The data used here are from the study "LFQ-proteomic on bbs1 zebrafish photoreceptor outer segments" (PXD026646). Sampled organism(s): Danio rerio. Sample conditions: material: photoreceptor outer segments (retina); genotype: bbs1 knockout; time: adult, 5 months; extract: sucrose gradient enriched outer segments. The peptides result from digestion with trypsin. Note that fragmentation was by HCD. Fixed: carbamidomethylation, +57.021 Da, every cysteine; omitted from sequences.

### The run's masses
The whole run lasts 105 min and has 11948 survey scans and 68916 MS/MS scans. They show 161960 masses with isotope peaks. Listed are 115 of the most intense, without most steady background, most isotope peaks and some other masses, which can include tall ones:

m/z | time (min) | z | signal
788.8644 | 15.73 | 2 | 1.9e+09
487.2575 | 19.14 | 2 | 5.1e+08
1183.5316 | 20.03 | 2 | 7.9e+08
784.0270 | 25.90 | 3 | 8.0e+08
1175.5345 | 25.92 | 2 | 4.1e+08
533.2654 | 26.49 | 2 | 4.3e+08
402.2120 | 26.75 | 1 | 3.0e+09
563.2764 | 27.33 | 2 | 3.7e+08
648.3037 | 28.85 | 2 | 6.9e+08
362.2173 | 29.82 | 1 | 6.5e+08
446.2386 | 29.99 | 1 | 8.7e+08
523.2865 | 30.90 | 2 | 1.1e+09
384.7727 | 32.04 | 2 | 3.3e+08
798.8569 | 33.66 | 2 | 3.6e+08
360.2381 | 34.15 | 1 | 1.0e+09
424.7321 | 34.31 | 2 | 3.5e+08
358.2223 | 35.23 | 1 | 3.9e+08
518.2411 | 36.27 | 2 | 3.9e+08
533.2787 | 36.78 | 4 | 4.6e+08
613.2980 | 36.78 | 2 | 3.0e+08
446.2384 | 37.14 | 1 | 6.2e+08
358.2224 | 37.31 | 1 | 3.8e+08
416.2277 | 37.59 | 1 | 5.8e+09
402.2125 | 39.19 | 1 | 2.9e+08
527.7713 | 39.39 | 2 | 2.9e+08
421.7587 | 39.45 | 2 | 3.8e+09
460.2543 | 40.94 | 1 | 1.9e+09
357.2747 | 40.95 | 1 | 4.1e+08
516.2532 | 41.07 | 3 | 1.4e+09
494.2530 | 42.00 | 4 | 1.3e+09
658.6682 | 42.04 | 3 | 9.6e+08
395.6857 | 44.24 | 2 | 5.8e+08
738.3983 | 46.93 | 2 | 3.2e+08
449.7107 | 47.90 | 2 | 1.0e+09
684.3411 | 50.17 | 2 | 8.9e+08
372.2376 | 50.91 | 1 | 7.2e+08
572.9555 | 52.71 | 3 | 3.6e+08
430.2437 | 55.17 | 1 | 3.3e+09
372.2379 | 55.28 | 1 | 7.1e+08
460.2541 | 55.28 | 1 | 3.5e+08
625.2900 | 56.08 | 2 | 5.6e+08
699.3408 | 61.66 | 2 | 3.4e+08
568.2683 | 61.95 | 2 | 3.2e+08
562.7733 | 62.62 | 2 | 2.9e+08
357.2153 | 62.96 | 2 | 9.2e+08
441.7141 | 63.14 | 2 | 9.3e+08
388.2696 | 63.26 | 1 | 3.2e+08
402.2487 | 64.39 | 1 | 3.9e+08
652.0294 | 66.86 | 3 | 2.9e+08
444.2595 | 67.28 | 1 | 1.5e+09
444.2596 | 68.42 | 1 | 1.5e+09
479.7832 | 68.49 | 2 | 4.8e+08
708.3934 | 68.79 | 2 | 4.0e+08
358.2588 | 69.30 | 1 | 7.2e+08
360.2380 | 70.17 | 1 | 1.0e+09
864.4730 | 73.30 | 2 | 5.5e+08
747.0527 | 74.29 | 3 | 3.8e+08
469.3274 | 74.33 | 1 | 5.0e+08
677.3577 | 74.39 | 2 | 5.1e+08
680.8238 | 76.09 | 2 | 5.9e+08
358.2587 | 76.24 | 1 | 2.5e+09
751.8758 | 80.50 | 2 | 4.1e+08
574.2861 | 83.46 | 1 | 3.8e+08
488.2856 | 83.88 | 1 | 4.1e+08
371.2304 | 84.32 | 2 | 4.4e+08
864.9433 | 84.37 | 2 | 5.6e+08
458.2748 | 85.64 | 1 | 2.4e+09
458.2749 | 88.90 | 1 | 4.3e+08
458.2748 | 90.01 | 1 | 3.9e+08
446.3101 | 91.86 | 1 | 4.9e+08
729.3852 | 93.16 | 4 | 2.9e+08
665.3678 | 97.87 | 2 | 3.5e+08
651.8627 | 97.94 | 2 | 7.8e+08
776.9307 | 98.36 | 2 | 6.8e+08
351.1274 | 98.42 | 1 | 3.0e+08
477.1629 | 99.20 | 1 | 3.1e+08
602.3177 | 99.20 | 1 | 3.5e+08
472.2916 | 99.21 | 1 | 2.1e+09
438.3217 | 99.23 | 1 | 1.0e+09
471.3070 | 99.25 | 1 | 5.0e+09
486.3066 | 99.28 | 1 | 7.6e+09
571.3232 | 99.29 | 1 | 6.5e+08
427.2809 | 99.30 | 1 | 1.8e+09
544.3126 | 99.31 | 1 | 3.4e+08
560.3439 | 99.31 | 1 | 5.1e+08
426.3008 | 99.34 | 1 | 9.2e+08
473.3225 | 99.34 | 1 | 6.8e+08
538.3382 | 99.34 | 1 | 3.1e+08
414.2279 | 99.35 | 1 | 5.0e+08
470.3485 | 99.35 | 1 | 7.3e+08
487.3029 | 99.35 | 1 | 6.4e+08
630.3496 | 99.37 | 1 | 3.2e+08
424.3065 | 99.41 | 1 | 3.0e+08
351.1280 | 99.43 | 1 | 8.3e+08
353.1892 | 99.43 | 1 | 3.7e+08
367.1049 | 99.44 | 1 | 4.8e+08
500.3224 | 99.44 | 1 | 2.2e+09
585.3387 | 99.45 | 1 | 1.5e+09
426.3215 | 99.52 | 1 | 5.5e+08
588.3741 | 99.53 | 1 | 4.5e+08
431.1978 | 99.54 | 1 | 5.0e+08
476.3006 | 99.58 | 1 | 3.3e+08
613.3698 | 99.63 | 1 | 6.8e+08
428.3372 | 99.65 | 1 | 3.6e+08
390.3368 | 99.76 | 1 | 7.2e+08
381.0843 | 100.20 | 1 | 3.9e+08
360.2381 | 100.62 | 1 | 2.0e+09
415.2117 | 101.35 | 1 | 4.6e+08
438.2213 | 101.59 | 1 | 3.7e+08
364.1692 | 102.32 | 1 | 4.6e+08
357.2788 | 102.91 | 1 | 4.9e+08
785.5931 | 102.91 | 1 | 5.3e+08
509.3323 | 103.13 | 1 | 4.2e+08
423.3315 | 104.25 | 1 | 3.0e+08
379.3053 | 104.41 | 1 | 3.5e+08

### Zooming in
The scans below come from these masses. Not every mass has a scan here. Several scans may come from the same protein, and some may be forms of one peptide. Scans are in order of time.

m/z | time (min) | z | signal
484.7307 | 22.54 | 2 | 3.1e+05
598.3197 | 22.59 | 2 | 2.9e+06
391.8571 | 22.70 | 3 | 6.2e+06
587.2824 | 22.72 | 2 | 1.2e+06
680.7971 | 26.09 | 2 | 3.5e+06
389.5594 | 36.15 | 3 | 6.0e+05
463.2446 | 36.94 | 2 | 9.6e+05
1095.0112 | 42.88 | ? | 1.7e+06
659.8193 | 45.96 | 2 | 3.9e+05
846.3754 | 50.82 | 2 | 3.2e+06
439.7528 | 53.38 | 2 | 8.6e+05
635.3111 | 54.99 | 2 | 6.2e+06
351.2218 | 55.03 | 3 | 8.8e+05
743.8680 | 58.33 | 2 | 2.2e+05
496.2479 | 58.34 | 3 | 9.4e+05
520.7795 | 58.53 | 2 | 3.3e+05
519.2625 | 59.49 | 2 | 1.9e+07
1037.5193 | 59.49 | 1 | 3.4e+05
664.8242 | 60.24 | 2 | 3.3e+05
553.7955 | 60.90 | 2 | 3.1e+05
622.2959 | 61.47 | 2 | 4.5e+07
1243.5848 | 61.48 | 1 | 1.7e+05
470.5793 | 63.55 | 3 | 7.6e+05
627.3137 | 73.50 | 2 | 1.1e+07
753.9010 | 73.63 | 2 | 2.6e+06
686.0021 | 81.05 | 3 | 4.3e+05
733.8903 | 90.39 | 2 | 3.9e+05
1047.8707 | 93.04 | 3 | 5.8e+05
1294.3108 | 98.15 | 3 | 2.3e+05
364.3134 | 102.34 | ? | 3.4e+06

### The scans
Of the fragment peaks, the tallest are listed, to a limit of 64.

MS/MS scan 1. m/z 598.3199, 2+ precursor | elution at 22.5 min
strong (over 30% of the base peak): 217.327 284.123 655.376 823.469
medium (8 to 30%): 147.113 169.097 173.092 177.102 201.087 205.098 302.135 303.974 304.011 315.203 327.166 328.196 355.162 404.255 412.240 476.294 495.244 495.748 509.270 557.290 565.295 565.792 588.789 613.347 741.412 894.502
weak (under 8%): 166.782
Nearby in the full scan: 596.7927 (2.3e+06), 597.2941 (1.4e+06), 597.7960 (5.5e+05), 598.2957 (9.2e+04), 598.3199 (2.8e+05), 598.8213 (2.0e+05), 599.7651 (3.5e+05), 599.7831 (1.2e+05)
Leading candidate: AETAPAPAATPAK (confidence 99%)
Source protein: Histone H1-like (LOC141374966, A0AC58IZ23)
Annotated peaks: 823.469 y9 | 284.123 b3-18 | 655.376 y7 | 355.162 b4-18 | 302.135 b3 | 147.113 y1 | 201.087 b2 | 173.092 a2 | 412.240 y9^2 | 315.203 y3 | 509.270 int(PAPAAT) | 328.196 y7^2 | 169.097 int(AP) | 894.502 y10

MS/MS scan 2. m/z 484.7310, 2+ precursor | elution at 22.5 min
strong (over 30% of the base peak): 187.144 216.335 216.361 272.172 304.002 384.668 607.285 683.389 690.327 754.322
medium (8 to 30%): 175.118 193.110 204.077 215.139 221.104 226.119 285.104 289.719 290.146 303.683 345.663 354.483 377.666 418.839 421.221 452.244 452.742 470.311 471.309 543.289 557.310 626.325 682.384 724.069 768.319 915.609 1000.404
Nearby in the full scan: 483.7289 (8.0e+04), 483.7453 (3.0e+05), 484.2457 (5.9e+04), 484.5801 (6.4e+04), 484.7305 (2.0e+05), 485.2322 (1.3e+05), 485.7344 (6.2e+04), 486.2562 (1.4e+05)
Leading candidate: TLM[Oxidation]GEVM[Oxidation]R (confidence 99%)
Source protein: V-type proton ATPase subunit D isoform X1 (atp6v1d, A0AC58I272)
Annotated peaks: 187.144 a2 | 690.327 y6-64 | 607.285 y5 | 754.322 y6 | 175.118 y1 | 543.289 y5-64 | 345.663 y6-64^2 | 215.139 b2 | 377.666 y6^2 | 421.221 y3

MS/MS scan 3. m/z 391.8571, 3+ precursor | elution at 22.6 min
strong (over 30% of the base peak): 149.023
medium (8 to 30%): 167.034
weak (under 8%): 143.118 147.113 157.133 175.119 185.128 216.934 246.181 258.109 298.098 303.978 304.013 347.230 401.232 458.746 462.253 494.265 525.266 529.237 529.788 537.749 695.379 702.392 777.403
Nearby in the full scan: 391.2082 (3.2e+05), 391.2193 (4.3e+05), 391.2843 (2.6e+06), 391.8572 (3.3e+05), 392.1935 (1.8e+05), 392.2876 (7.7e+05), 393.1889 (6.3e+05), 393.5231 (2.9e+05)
Leading candidate: VCHDSLDTVK (confidence 90%)
Source protein: Peripherin-2 (prph2b, Q6PBN3)
Annotated peaks: 147.113 y1 | 537.749 y9^2 | 462.253 y4 | 347.230 y3 | 777.403 y7 | 246.181 y2 | 529.237 y9-17^2

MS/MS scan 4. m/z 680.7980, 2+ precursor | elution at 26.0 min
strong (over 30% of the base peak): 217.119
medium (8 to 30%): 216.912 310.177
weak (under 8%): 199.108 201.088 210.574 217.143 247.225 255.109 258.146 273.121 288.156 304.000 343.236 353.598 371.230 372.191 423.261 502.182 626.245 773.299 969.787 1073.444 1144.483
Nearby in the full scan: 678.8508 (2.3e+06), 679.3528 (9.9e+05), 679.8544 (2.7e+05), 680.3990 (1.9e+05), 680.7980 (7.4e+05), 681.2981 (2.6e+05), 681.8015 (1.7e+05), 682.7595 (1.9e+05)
Leading candidate: GSQVEEGDAEAAPT (confidence 90%)
Source protein: Peripherin-2 (prph2b, Q6PBN3)
Annotated peaks: 217.119 y2 | 288.156 y3 | 273.121 b3 | 1073.444 b11 | 199.108 y2-18 | 372.191 b4 | 201.088 int(AE) | 1144.483 b12 | 255.109 b3-18

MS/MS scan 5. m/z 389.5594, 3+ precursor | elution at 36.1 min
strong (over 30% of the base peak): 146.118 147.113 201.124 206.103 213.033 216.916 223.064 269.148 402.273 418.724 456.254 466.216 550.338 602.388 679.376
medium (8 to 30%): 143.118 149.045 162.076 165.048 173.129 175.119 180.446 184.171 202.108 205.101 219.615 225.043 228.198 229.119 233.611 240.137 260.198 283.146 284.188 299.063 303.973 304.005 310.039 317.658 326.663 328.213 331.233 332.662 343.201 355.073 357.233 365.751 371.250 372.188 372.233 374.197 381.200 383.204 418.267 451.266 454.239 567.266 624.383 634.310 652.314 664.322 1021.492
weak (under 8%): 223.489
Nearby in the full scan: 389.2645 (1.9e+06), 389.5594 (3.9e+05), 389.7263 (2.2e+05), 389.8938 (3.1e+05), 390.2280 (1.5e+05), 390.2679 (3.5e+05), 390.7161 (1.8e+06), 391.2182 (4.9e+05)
Leading candidate: DRHGVSLAALK (confidence 99%)
Source protein: Histone H1-like (LOC141374966, A0AC58IZ23)
Annotated peaks: 147.113 y1 | 466.216 b4 | 402.273 y4 | 418.724 b8^2 | 602.388 y6 | 233.611 b4^2 | 205.101 b3^2 | 260.198 y2 | 383.204 b7^2 | 634.310 b6-18 | 326.663 b6^2 | 343.201 int(SLAA) | 317.658 b6-18^2 | 652.314 b6 | 331.233 y3 | 381.200 a3 | 374.197 b7-18^2 | 454.239 b9^2 | 283.146 b5^2

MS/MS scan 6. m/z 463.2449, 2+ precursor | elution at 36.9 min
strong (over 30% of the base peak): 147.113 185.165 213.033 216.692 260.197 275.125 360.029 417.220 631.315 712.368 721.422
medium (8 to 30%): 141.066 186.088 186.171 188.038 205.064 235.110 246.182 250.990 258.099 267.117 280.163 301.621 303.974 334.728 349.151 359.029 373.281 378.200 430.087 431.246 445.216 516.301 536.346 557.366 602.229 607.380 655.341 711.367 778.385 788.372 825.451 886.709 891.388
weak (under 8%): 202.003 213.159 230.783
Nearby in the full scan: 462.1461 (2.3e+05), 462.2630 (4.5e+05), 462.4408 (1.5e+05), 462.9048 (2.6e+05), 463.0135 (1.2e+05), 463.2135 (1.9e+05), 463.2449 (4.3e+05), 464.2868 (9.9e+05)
Leading candidate: GM[Oxidation]NAYLLK (confidence 99%)
Source protein: Aminopeptidase (npepps, A0A8M1NSE3)
Annotated peaks: 721.422 y6 | 147.113 y1 | 260.197 y2 | 373.281 y3 | 349.151 int(NAY) | 205.064 b2 | 141.066 b2-64 | 607.380 y5 | 536.346 y4 | 431.246 p-64^2

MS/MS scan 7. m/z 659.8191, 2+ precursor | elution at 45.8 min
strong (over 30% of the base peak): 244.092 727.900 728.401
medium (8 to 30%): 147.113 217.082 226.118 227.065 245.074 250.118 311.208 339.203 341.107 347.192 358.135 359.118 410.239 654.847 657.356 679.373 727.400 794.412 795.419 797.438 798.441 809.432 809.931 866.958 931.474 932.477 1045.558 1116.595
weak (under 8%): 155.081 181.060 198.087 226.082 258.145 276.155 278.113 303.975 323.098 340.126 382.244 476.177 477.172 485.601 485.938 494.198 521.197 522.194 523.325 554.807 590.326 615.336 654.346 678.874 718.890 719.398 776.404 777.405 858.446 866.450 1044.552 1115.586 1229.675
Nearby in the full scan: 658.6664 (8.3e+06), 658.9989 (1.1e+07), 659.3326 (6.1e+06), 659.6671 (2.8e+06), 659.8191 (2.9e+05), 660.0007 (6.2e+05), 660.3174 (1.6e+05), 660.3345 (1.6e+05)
Leading candidate: HGDSTTLDTMLK (confidence 60%); else WAEHGLTFTEK (confidence 5%); else other (confidence 35%)
More than one peptide fits the precursor and some of the fragments.
Source protein: Aminopeptidase (npepps, A0A8M1NSE3), if the peptide is right
Annotated peaks (top candidate): 147.113 y1
Probable co-eluting peptide: DQNYPGAIAIHHPNVAEK, charge 3, m/z 658.66; its peaks: 244.092 b2 | 276.155 y2 | 347.192 y3 | 358.135 b3 | 521.197 b4 | 657.356 y6 | 794.412 y7 | 931.474 y8 | 1044.552 y9

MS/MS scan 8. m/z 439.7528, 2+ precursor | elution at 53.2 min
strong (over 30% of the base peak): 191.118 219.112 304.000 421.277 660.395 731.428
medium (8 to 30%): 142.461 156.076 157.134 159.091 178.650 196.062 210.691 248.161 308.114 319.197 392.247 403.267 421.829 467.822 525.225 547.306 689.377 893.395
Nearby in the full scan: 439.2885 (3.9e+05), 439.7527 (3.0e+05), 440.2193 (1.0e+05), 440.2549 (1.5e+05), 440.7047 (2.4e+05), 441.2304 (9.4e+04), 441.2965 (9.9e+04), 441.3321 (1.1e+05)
Leading candidate: FALEVATK (confidence 99%)
Source protein: Aminopeptidase (npepps, A0A8M1NSE3)
Annotated peaks: 191.118 a2 | 660.395 y6 | 731.428 y7 | 219.112 b2 | 547.306 y5 | 248.161 y2 | 319.197 y3

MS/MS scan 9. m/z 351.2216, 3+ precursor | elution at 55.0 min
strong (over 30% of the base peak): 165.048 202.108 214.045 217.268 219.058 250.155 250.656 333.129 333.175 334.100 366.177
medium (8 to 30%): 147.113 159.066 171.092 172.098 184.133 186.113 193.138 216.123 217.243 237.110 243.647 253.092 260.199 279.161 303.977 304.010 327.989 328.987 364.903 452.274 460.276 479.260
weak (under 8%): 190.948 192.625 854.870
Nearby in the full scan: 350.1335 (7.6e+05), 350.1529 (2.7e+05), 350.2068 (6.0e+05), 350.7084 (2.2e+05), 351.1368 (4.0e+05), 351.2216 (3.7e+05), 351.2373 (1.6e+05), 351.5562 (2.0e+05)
Leading candidate: LDHIVTIIK (confidence 55%); else other (confidence 45%)
Source protein: type I protein arginine methyltransferase (prmt1, F1R3J9), if the peptide is right
Annotated peaks: 366.177 b3 | 147.113 y1 | 260.199 y2 | 479.260 b4

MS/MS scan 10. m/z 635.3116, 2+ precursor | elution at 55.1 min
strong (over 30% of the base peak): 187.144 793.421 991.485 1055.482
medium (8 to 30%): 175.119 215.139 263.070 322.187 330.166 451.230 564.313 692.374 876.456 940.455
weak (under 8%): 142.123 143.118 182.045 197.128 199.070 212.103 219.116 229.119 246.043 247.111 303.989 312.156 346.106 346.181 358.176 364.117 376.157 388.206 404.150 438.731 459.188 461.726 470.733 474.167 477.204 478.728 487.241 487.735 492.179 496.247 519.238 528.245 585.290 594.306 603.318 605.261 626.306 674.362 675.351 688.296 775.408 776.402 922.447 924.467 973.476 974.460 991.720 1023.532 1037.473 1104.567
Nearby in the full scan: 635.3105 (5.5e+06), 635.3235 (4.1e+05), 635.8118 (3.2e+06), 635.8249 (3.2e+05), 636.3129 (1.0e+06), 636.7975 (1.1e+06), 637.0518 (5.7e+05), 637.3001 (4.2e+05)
Leading candidate: TLDM[Oxidation]TQIEFR (confidence 99%)
Source protein: Peripherin-2 (prph2b, Q6PBN3)
Annotated peaks: 187.144 a2 | 1055.482 y8 | 991.485 y8-64 | 793.421 y6 | 215.139 b2 | 322.187 y2 | 692.374 y5 | 564.313 y4 | 451.230 y3 | 330.166 b3 | 940.455 y7 | 876.456 y7-64 | 263.070 int(DM[Oxidation]) | 175.119 y1 | 519.238 y8-18^2 | 775.408 y6-18 | 1037.473 y8-18 | 496.247 y8-64^2 | 312.156 b3-18 | 675.351 y5-17 | 346.106 int(DM[Oxidation]T-18) | 776.402 y6-17 | 626.306 p-18^2 | 688.296 b6-18 | 477.204 b4 | 528.245 y8^2 | 364.117 int(DM[Oxidation]T) | 388.206 y6-18^2 | 674.362 y5-18 | 461.726 y7-18^2 | 922.447 y7-18 | 229.119 int(LD) | 459.188 b4-18 | 1104.567 y9-64 | 492.179 int(DM[Oxidation]TQ) | 197.128 b2-18 | 470.733 y7^2 | 438.731 y7-64^2

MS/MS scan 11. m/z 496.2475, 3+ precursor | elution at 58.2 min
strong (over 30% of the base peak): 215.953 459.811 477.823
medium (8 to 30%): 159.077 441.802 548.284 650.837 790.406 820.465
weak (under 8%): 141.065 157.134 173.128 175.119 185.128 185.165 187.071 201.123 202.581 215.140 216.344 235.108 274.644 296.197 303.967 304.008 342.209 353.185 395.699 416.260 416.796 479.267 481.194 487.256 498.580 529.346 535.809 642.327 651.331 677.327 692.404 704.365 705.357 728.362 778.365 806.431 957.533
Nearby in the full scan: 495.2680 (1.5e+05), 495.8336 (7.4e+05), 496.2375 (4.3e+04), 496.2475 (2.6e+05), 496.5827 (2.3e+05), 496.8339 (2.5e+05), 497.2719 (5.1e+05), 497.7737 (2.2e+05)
Leading candidate: DADDIHQYLLQR (confidence 99%)
Source protein: Aminopeptidase (npepps, A0A8M1NSE3)
Annotated peaks: 159.077 a2 | 820.465 y6 | 650.837 y10^2 | 479.267 y7^2 | 175.119 y1 | 416.260 y3 | 187.071 b2 | 692.404 y5 | 535.809 y8^2 | 957.533 y7 | 642.327 y10-17^2 | 529.346 y4

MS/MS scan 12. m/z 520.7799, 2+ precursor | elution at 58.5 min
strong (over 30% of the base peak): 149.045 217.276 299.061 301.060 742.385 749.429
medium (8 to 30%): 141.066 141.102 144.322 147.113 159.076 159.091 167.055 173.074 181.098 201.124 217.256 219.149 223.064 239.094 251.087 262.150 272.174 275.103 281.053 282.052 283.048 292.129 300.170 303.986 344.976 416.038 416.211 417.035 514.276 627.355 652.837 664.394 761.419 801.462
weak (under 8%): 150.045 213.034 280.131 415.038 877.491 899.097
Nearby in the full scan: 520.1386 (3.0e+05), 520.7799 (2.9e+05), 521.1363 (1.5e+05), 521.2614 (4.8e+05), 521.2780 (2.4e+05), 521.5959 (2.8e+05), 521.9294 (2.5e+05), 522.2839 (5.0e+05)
Leading candidate: YQGGFLISR (confidence 55%); else other (confidence 45%)
Source protein: Aminopeptidase (npepps, A0A8M1NSE3), if the peptide is right
Annotated peaks: 749.429 y7 | 292.129 b2 | 262.150 y2 | 275.103 b2-17 | 877.491 y8

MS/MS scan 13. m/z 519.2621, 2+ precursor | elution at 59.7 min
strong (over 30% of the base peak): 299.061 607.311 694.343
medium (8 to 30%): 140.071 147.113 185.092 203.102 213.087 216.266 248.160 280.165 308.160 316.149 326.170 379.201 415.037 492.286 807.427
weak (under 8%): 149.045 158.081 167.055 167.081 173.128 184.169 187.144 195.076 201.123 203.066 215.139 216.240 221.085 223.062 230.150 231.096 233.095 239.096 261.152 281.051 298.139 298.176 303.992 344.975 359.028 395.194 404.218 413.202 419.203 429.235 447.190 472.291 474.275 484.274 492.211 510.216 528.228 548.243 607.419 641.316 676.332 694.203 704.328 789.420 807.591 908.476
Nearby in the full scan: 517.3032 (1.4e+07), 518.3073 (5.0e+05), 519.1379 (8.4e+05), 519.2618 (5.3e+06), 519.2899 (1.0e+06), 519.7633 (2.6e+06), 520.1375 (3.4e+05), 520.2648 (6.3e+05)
Leading candidate: ETLSDLMTK (confidence 99%)
Source protein: Peripherin-2 (prph2b, Q6PBN3)
Annotated peaks: 694.343 y6 | 607.311 y5 | 807.427 y7 | 248.160 y2 | 492.286 y4 | 213.087 b2-18 | 379.201 y3 | 316.149 int(LSD) | 147.113 y1 | 203.102 a2 | 326.170 b3-18 | 676.332 y6-18 | 231.096 b2 | 187.144 int(TL-28) | 173.128 int(LS-28) | 201.123 int(LS) | 528.228 b5-18 | 413.202 b4-18 | 230.150 y2-18 | 908.476 y8 | 447.190 int(SDLM) | 404.218 y7^2 | 298.139 int(LSD-18) | 429.235 int(LSDL) | 641.316 b6-18 | 474.275 y4-18 | 789.420 y7-18 | 215.139 int(TL) | 203.066 int(SD) | 233.095 int(MT)

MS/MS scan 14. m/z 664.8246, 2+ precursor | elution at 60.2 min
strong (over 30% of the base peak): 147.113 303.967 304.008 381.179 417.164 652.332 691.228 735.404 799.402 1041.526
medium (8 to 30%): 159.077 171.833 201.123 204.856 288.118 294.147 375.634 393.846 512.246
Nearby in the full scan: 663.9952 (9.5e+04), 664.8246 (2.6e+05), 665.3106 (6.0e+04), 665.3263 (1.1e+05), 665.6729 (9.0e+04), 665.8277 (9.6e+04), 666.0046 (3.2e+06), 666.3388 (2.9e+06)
Leading candidate: TGEEIFGTISM[Oxidation]K (confidence 99%)
Source protein: type I protein arginine methyltransferase (prmt1, F1R3J9)
Annotated peaks: 799.402 y7 | 417.164 b4 | 652.332 y6 | 735.404 y7-64 | 1041.526 y9 | 147.113 y1 | 381.179 y3 | 159.077 b2 | 201.123 int(IS) | 288.118 b3 | 294.147 y2

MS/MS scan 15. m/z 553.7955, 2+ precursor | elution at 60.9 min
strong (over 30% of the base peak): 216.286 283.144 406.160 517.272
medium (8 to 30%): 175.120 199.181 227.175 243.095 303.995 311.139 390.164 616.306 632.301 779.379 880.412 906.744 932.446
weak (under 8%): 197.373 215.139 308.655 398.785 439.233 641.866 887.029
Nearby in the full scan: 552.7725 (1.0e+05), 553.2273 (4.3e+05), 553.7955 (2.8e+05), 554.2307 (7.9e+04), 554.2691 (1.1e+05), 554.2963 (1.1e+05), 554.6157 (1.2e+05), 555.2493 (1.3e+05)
Leading candidate: LLTFDPTSGR (confidence 99%)
Source protein: Uncharacterized protein LOC570908 (zgc:194209, B3DIS2)
Annotated peaks: 517.272 y5 | 880.412 y8 | 199.181 a2 | 227.175 b2 | 632.301 y6 | 779.379 y7 | 175.120 y1

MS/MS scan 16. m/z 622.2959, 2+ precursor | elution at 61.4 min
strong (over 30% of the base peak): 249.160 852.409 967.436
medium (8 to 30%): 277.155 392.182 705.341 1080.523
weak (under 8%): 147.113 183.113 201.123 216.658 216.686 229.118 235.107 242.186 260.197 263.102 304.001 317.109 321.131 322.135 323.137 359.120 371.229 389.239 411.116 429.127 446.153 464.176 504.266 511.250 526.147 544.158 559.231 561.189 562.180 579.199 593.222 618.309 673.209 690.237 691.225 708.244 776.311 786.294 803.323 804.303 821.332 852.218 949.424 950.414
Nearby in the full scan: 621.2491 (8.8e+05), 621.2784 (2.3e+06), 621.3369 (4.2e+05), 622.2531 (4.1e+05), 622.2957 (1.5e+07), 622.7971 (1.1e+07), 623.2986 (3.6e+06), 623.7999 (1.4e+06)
Leading candidate: YLDFSNDEIK (confidence 99%)
Source protein: Peripherin-2 (prph2b, Q6PBN3)
Annotated peaks: 249.160 a2 | 967.436 y8 | 852.409 y7 | 705.341 y6 | 277.155 b2 | 392.182 b3 | 1080.523 y9 | 260.197 y2 | 618.309 y5 | 950.414 y8-17 | 949.424 y8-18 | 147.113 y1 | 389.239 y3 | 446.153 int(SNDE) | 235.107 int(FS) | 371.229 y3-18 | 504.266 y4 | 229.118 int(LD) | 359.120 int(NDE) | 263.102 int(DF) | 317.109 int(SND) | 464.176 int(DFSN) | 242.186 y2-18 | 201.123 int(LD-28)

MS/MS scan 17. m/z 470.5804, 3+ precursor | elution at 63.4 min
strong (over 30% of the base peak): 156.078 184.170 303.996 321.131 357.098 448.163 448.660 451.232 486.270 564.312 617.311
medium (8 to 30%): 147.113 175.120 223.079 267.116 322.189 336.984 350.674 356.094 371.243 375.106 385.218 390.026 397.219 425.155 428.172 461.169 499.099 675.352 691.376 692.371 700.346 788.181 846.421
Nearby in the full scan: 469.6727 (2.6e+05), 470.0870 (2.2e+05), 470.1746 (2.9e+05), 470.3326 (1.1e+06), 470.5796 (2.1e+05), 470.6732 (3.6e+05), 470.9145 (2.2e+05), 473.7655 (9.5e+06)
Compared with scan 10, the neutral mass is about 140.11 Da heavier. Shared peaks include that scan's y1, y2, y3, y4 and y5. Moved by the same mass: scan 10's b4 to 617.311 (b5 here).
Leading candidate: RTLDMTQIEFR (confidence 99%)
Source protein: Peripherin-2 (prph2b, Q6PBN3)
Annotated peaks: 486.270 b4 | 617.311 b5 | 564.312 y4 | 451.232 y3 | 322.189 y2 | 692.371 y5 | 175.120 y1 | 675.352 y5-17 | 846.421 b7 | 700.346 b6-18 | 371.243 b3 | 350.674 b6-18^2 | 397.219 y6^2

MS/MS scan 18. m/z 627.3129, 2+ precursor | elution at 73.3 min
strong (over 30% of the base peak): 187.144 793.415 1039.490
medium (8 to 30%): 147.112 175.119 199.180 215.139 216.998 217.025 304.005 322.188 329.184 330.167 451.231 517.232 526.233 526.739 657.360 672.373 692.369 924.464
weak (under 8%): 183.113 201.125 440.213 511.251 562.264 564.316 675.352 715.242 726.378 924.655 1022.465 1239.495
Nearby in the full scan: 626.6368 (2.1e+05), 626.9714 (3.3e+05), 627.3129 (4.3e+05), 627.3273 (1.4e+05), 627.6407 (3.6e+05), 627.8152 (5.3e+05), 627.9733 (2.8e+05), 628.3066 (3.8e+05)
Relative to scan 10, the neutral mass is about 16.00 Da lighter. Shared peaks include scan 10's b2, b3, y1, y2, y3, y4, y5 and y6. Moved by the same mass: that scan's y7 to 924.464, y8 to 1039.490.
Leading candidate: TLDMTQIEFR (confidence 99%)
Source protein: Peripherin-2 (prph2b, Q6PBN3)
Annotated peaks: 187.144 a2 | 1039.490 y8 | 793.415 y6 | 330.167 b3 | 924.464 y7 | 215.139 b2 | 322.188 y2 | 692.369 y5 | 451.231 y3 | 175.119 y1 | 564.316 y4 | 1022.465 y8-17 | 675.352 y5-17

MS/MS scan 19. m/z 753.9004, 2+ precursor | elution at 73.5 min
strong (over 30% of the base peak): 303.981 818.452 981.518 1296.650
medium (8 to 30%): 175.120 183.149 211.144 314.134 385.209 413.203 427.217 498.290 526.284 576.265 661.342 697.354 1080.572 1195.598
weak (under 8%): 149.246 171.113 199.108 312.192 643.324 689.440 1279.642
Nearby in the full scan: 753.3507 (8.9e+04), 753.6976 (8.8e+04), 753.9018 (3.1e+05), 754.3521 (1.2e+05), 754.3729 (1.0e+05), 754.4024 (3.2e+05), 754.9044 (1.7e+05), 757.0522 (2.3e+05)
Leading candidate: LPTDVYPVNYGLR (confidence 99%)
Source protein: Aminopeptidase (npepps, A0A8M1NSE3)
Annotated peaks: 818.452 y7 | 981.518 y8 | 1296.650 y11 | 314.134 int(PTD) | 413.203 int(PTDV) | 427.217 b4 | 1080.572 y9 | 576.265 int(PTDVY) | 183.149 a2 | 1195.598 y10 | 697.354 y12^2 | 498.290 a5 | 211.144 b2 | 175.120 y1 | 526.284 b5 | 171.113 int(GL) | 312.192 b3 | 1279.642 y11-17 | 199.108 int(PT)

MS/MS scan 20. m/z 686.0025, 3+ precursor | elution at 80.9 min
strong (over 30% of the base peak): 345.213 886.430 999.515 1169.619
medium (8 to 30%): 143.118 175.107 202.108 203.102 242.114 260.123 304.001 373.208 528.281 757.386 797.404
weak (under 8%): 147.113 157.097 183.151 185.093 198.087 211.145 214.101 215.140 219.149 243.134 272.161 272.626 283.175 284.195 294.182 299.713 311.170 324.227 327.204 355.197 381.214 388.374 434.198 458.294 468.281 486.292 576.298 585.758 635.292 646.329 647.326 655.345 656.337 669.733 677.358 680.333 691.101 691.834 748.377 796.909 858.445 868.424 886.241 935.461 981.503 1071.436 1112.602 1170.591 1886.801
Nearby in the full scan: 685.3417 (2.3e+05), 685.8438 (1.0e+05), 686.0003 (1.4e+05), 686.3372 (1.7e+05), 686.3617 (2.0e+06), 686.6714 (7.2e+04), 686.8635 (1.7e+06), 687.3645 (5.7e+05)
Leading candidate: QMGFPIIVVDQEQHGSDR (confidence 90%)
Source protein: Aminopeptidase (npepps, A0A8M1NSE3)
Annotated peaks: 748.377 y13^2 | 691.834 y12^2 | 796.909 y14^2 | 635.292 y11^2 | 585.758 y10^2 | 1071.436 y9 | 434.198 y4
Probable co-eluting peptide: TTGIIETQFSFK, charge 2, m/z 686.36; its peaks: 147.113 y1 | 203.102 b2 | 260.123 b3 | 294.182 y2 | 373.208 b4 | 381.214 y3 | 486.292 b5 | 528.281 y4 | 656.337 y5 | 757.386 y6 | 886.430 y7 | 999.515 y8 | 1112.602 y9 | 1169.619 y10

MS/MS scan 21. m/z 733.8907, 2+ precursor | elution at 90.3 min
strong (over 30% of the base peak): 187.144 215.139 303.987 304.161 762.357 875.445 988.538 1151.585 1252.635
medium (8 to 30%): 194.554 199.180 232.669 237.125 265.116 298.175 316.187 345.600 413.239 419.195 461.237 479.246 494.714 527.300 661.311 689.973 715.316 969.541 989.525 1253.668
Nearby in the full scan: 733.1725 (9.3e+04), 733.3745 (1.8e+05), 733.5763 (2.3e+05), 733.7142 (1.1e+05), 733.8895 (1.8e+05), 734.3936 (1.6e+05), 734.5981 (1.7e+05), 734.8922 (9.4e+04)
Leading candidate: TLTYIITELDER (confidence 99%)
Source protein: V-type proton ATPase subunit D isoform X1 (atp6v1d, A0AC58I272)
Annotated peaks: 875.445 y7 | 187.144 a2 | 988.538 y8 | 762.357 y6 | 1252.635 y10 | 215.139 b2 | 1151.585 y9 | 304.161 y2 | 298.175 b3-18 | 461.237 b4-18 | 316.187 b3 | 661.311 y5 | 265.116 int(TY) | 479.246 b4 | 419.195 y3

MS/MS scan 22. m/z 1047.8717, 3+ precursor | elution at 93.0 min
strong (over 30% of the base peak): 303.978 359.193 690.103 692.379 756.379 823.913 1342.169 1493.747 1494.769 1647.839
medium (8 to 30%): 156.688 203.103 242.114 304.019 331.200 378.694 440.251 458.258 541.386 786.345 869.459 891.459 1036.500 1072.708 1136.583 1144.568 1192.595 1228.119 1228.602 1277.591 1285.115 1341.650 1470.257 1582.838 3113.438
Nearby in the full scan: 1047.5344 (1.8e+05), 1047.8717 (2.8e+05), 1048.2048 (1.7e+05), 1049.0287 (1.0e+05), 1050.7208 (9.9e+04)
Leading candidate: TTGVVLDAGDGVTHAVPIYEGFAIPHSIM[Oxidation]R at M+2 (confidence 60%); else other (confidence 40%)
Source protein: Actin related protein 1, centractin (actr1b, Q7ZUZ2), if the peptide is right
Annotated peaks: 756.379 y6 | 1493.747 b16 | 692.379 y6-64 | 359.193 b4 | 823.913 y14^2 | 378.694 y6^2 | 1341.650 y25^2 | 1192.595 b24^2 | 242.114 b3-18 | 1285.115 y24^2 | 458.258 b5 | 1144.568 y10 | 440.251 b5-18 | 203.103 b2 | 869.459 y7

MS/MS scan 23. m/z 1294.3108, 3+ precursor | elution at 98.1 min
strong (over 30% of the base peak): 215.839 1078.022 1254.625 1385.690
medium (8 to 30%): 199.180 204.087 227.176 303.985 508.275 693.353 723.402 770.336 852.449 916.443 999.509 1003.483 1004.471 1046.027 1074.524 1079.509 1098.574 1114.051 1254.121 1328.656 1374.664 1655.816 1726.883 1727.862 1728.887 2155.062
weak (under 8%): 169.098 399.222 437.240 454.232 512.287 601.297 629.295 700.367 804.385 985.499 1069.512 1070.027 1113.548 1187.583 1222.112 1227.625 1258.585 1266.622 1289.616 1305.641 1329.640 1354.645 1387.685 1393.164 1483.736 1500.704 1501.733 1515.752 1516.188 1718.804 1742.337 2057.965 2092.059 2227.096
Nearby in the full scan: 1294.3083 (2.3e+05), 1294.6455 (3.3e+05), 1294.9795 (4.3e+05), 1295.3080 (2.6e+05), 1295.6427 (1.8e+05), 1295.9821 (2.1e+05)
Leading candidate: LIGDPNLEFVEM[Oxidation]PALAPPEIAM[Oxidation]DPTLAAQYEHDLK (confidence 99%)
Source protein: GTP-binding nuclear protein Ran (ran, P79735)
Annotated peaks: 1078.022 y19^2 | 1385.690 y12 | 1254.625 y23^2 M+1 | 2155.062 y19 | 1114.051 y20^2 M+1 | 1374.664 b12 | 199.180 a2 | 1046.027 y19-64^2 | 1254.121 y23^2 | 693.353 y12^2 | 1003.483 y8 | 1726.883 b16 | 852.449 b8 | 1074.524 y9 | 1098.574 b10 | 1655.816 b15 | 508.275 int(PPEIA) | 227.176 b2 | 916.443 y16^2 | 999.509 b9 | 723.402 b7 | 1113.548 y20^2 | 1227.625 b11 | 1069.512 y19-17^2 | 804.385 y6 | 437.240 int(PPEI) | 1500.704 y13 | 512.287 y4 | 1718.804 y15 | 454.232 int(PNLE) | 169.098 int(PA) | 700.367 int(PNLEFV) | 2057.965 y18 | 601.297 int(PNLEF) | 399.222 b4 | 1187.583 y10

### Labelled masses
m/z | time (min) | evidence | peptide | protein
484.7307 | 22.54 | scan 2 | TLM[Oxidation]GEVM[Oxidation]R | atp6v1d
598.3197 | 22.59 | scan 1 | AETAPAPAATPAK | Histone H1-like (A0AC58IZ23)
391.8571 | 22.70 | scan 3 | VCHDSLDTVK | prph2b
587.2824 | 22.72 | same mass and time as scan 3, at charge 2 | VCHDSLDTVK | prph2b
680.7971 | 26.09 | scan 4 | GSQVEEGDAEAAPT | prph2b
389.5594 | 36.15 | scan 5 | DRHGVSLAALK | Histone H1-like (A0AC58IZ23)
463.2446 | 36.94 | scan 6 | GM[Oxidation]NAYLLK | npepps
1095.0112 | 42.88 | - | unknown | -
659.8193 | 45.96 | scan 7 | HGDSTTLDTMLK (uncertain) | npepps, if the peptide is right
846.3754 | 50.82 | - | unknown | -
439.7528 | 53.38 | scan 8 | FALEVATK | npepps
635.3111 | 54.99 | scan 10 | TLDM[Oxidation]TQIEFR | prph2b
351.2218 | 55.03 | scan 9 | LDHIVTIIK (uncertain) | prmt1, if the peptide is right
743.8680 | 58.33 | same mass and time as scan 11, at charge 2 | DADDIHQYLLQR | npepps
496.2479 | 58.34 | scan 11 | DADDIHQYLLQR | npepps
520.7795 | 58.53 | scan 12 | YQGGFLISR (uncertain) | npepps, if the peptide is right
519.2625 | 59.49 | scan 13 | ETLSDLMTK | prph2b
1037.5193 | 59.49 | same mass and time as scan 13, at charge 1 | ETLSDLMTK | prph2b
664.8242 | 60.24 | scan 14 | TGEEIFGTISM[Oxidation]K | prmt1
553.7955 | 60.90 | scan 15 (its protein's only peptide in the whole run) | LLTFDPTSGR | Uncharacterized protein LOC570908 (B3DIS2) (rests on one peptide)
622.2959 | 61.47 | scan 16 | YLDFSNDEIK | prph2b
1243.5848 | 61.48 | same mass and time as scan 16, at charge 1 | YLDFSNDEIK | prph2b
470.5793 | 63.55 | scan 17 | RTLDMTQIEFR | prph2b
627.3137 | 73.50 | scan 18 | TLDMTQIEFR | prph2b
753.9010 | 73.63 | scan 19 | LPTDVYPVNYGLR | npepps
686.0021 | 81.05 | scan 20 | QMGFPIIVVDQEQHGSDR | npepps
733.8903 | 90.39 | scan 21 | TLTYIITELDER | atp6v1d
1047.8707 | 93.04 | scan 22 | TTGVVLDAGDGVTHAVPIYEGFAIPHSIM[Oxidation]R at M+2 (uncertain) | actr1b, if the peptide is right
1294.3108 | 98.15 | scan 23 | LIGDPNLEFVEM[Oxidation]PALAPPEIAM[Oxidation]DPTLAAQYEHDLK | ran
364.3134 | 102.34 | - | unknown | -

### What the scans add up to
- Scans 1 and 5: 2 peptides of Histone H1-like (LOC141374966, A0AC58IZ23). These scans cover residues 2-14 and 44-54 of its 206 residues.
- Scans 2 and 21: 2 peptides of V-type proton ATPase subunit D isoform X1 (atp6v1d, A0AC58I272). These scans cover residues 56-63 and 183-194 of its 248 residues.
- Scans 3, 4, 10, 13, 16, 17 and 18: 6 peptides of Peripherin-2 (prph2b, Q6PBN3). These scans cover residues 81-90, 154-164, 184-193, 314-322 and 329-342 of its 342 residues.
- Scans 6, 8, 11, 19 and 20: 5 peptides of Aminopeptidase (npepps, A0A8M1NSE3). These scans cover residues 10-22, 235-242, 415-422, 455-472 and 856-867 of its 872 residues. Scans 7 and 12 may belong here too.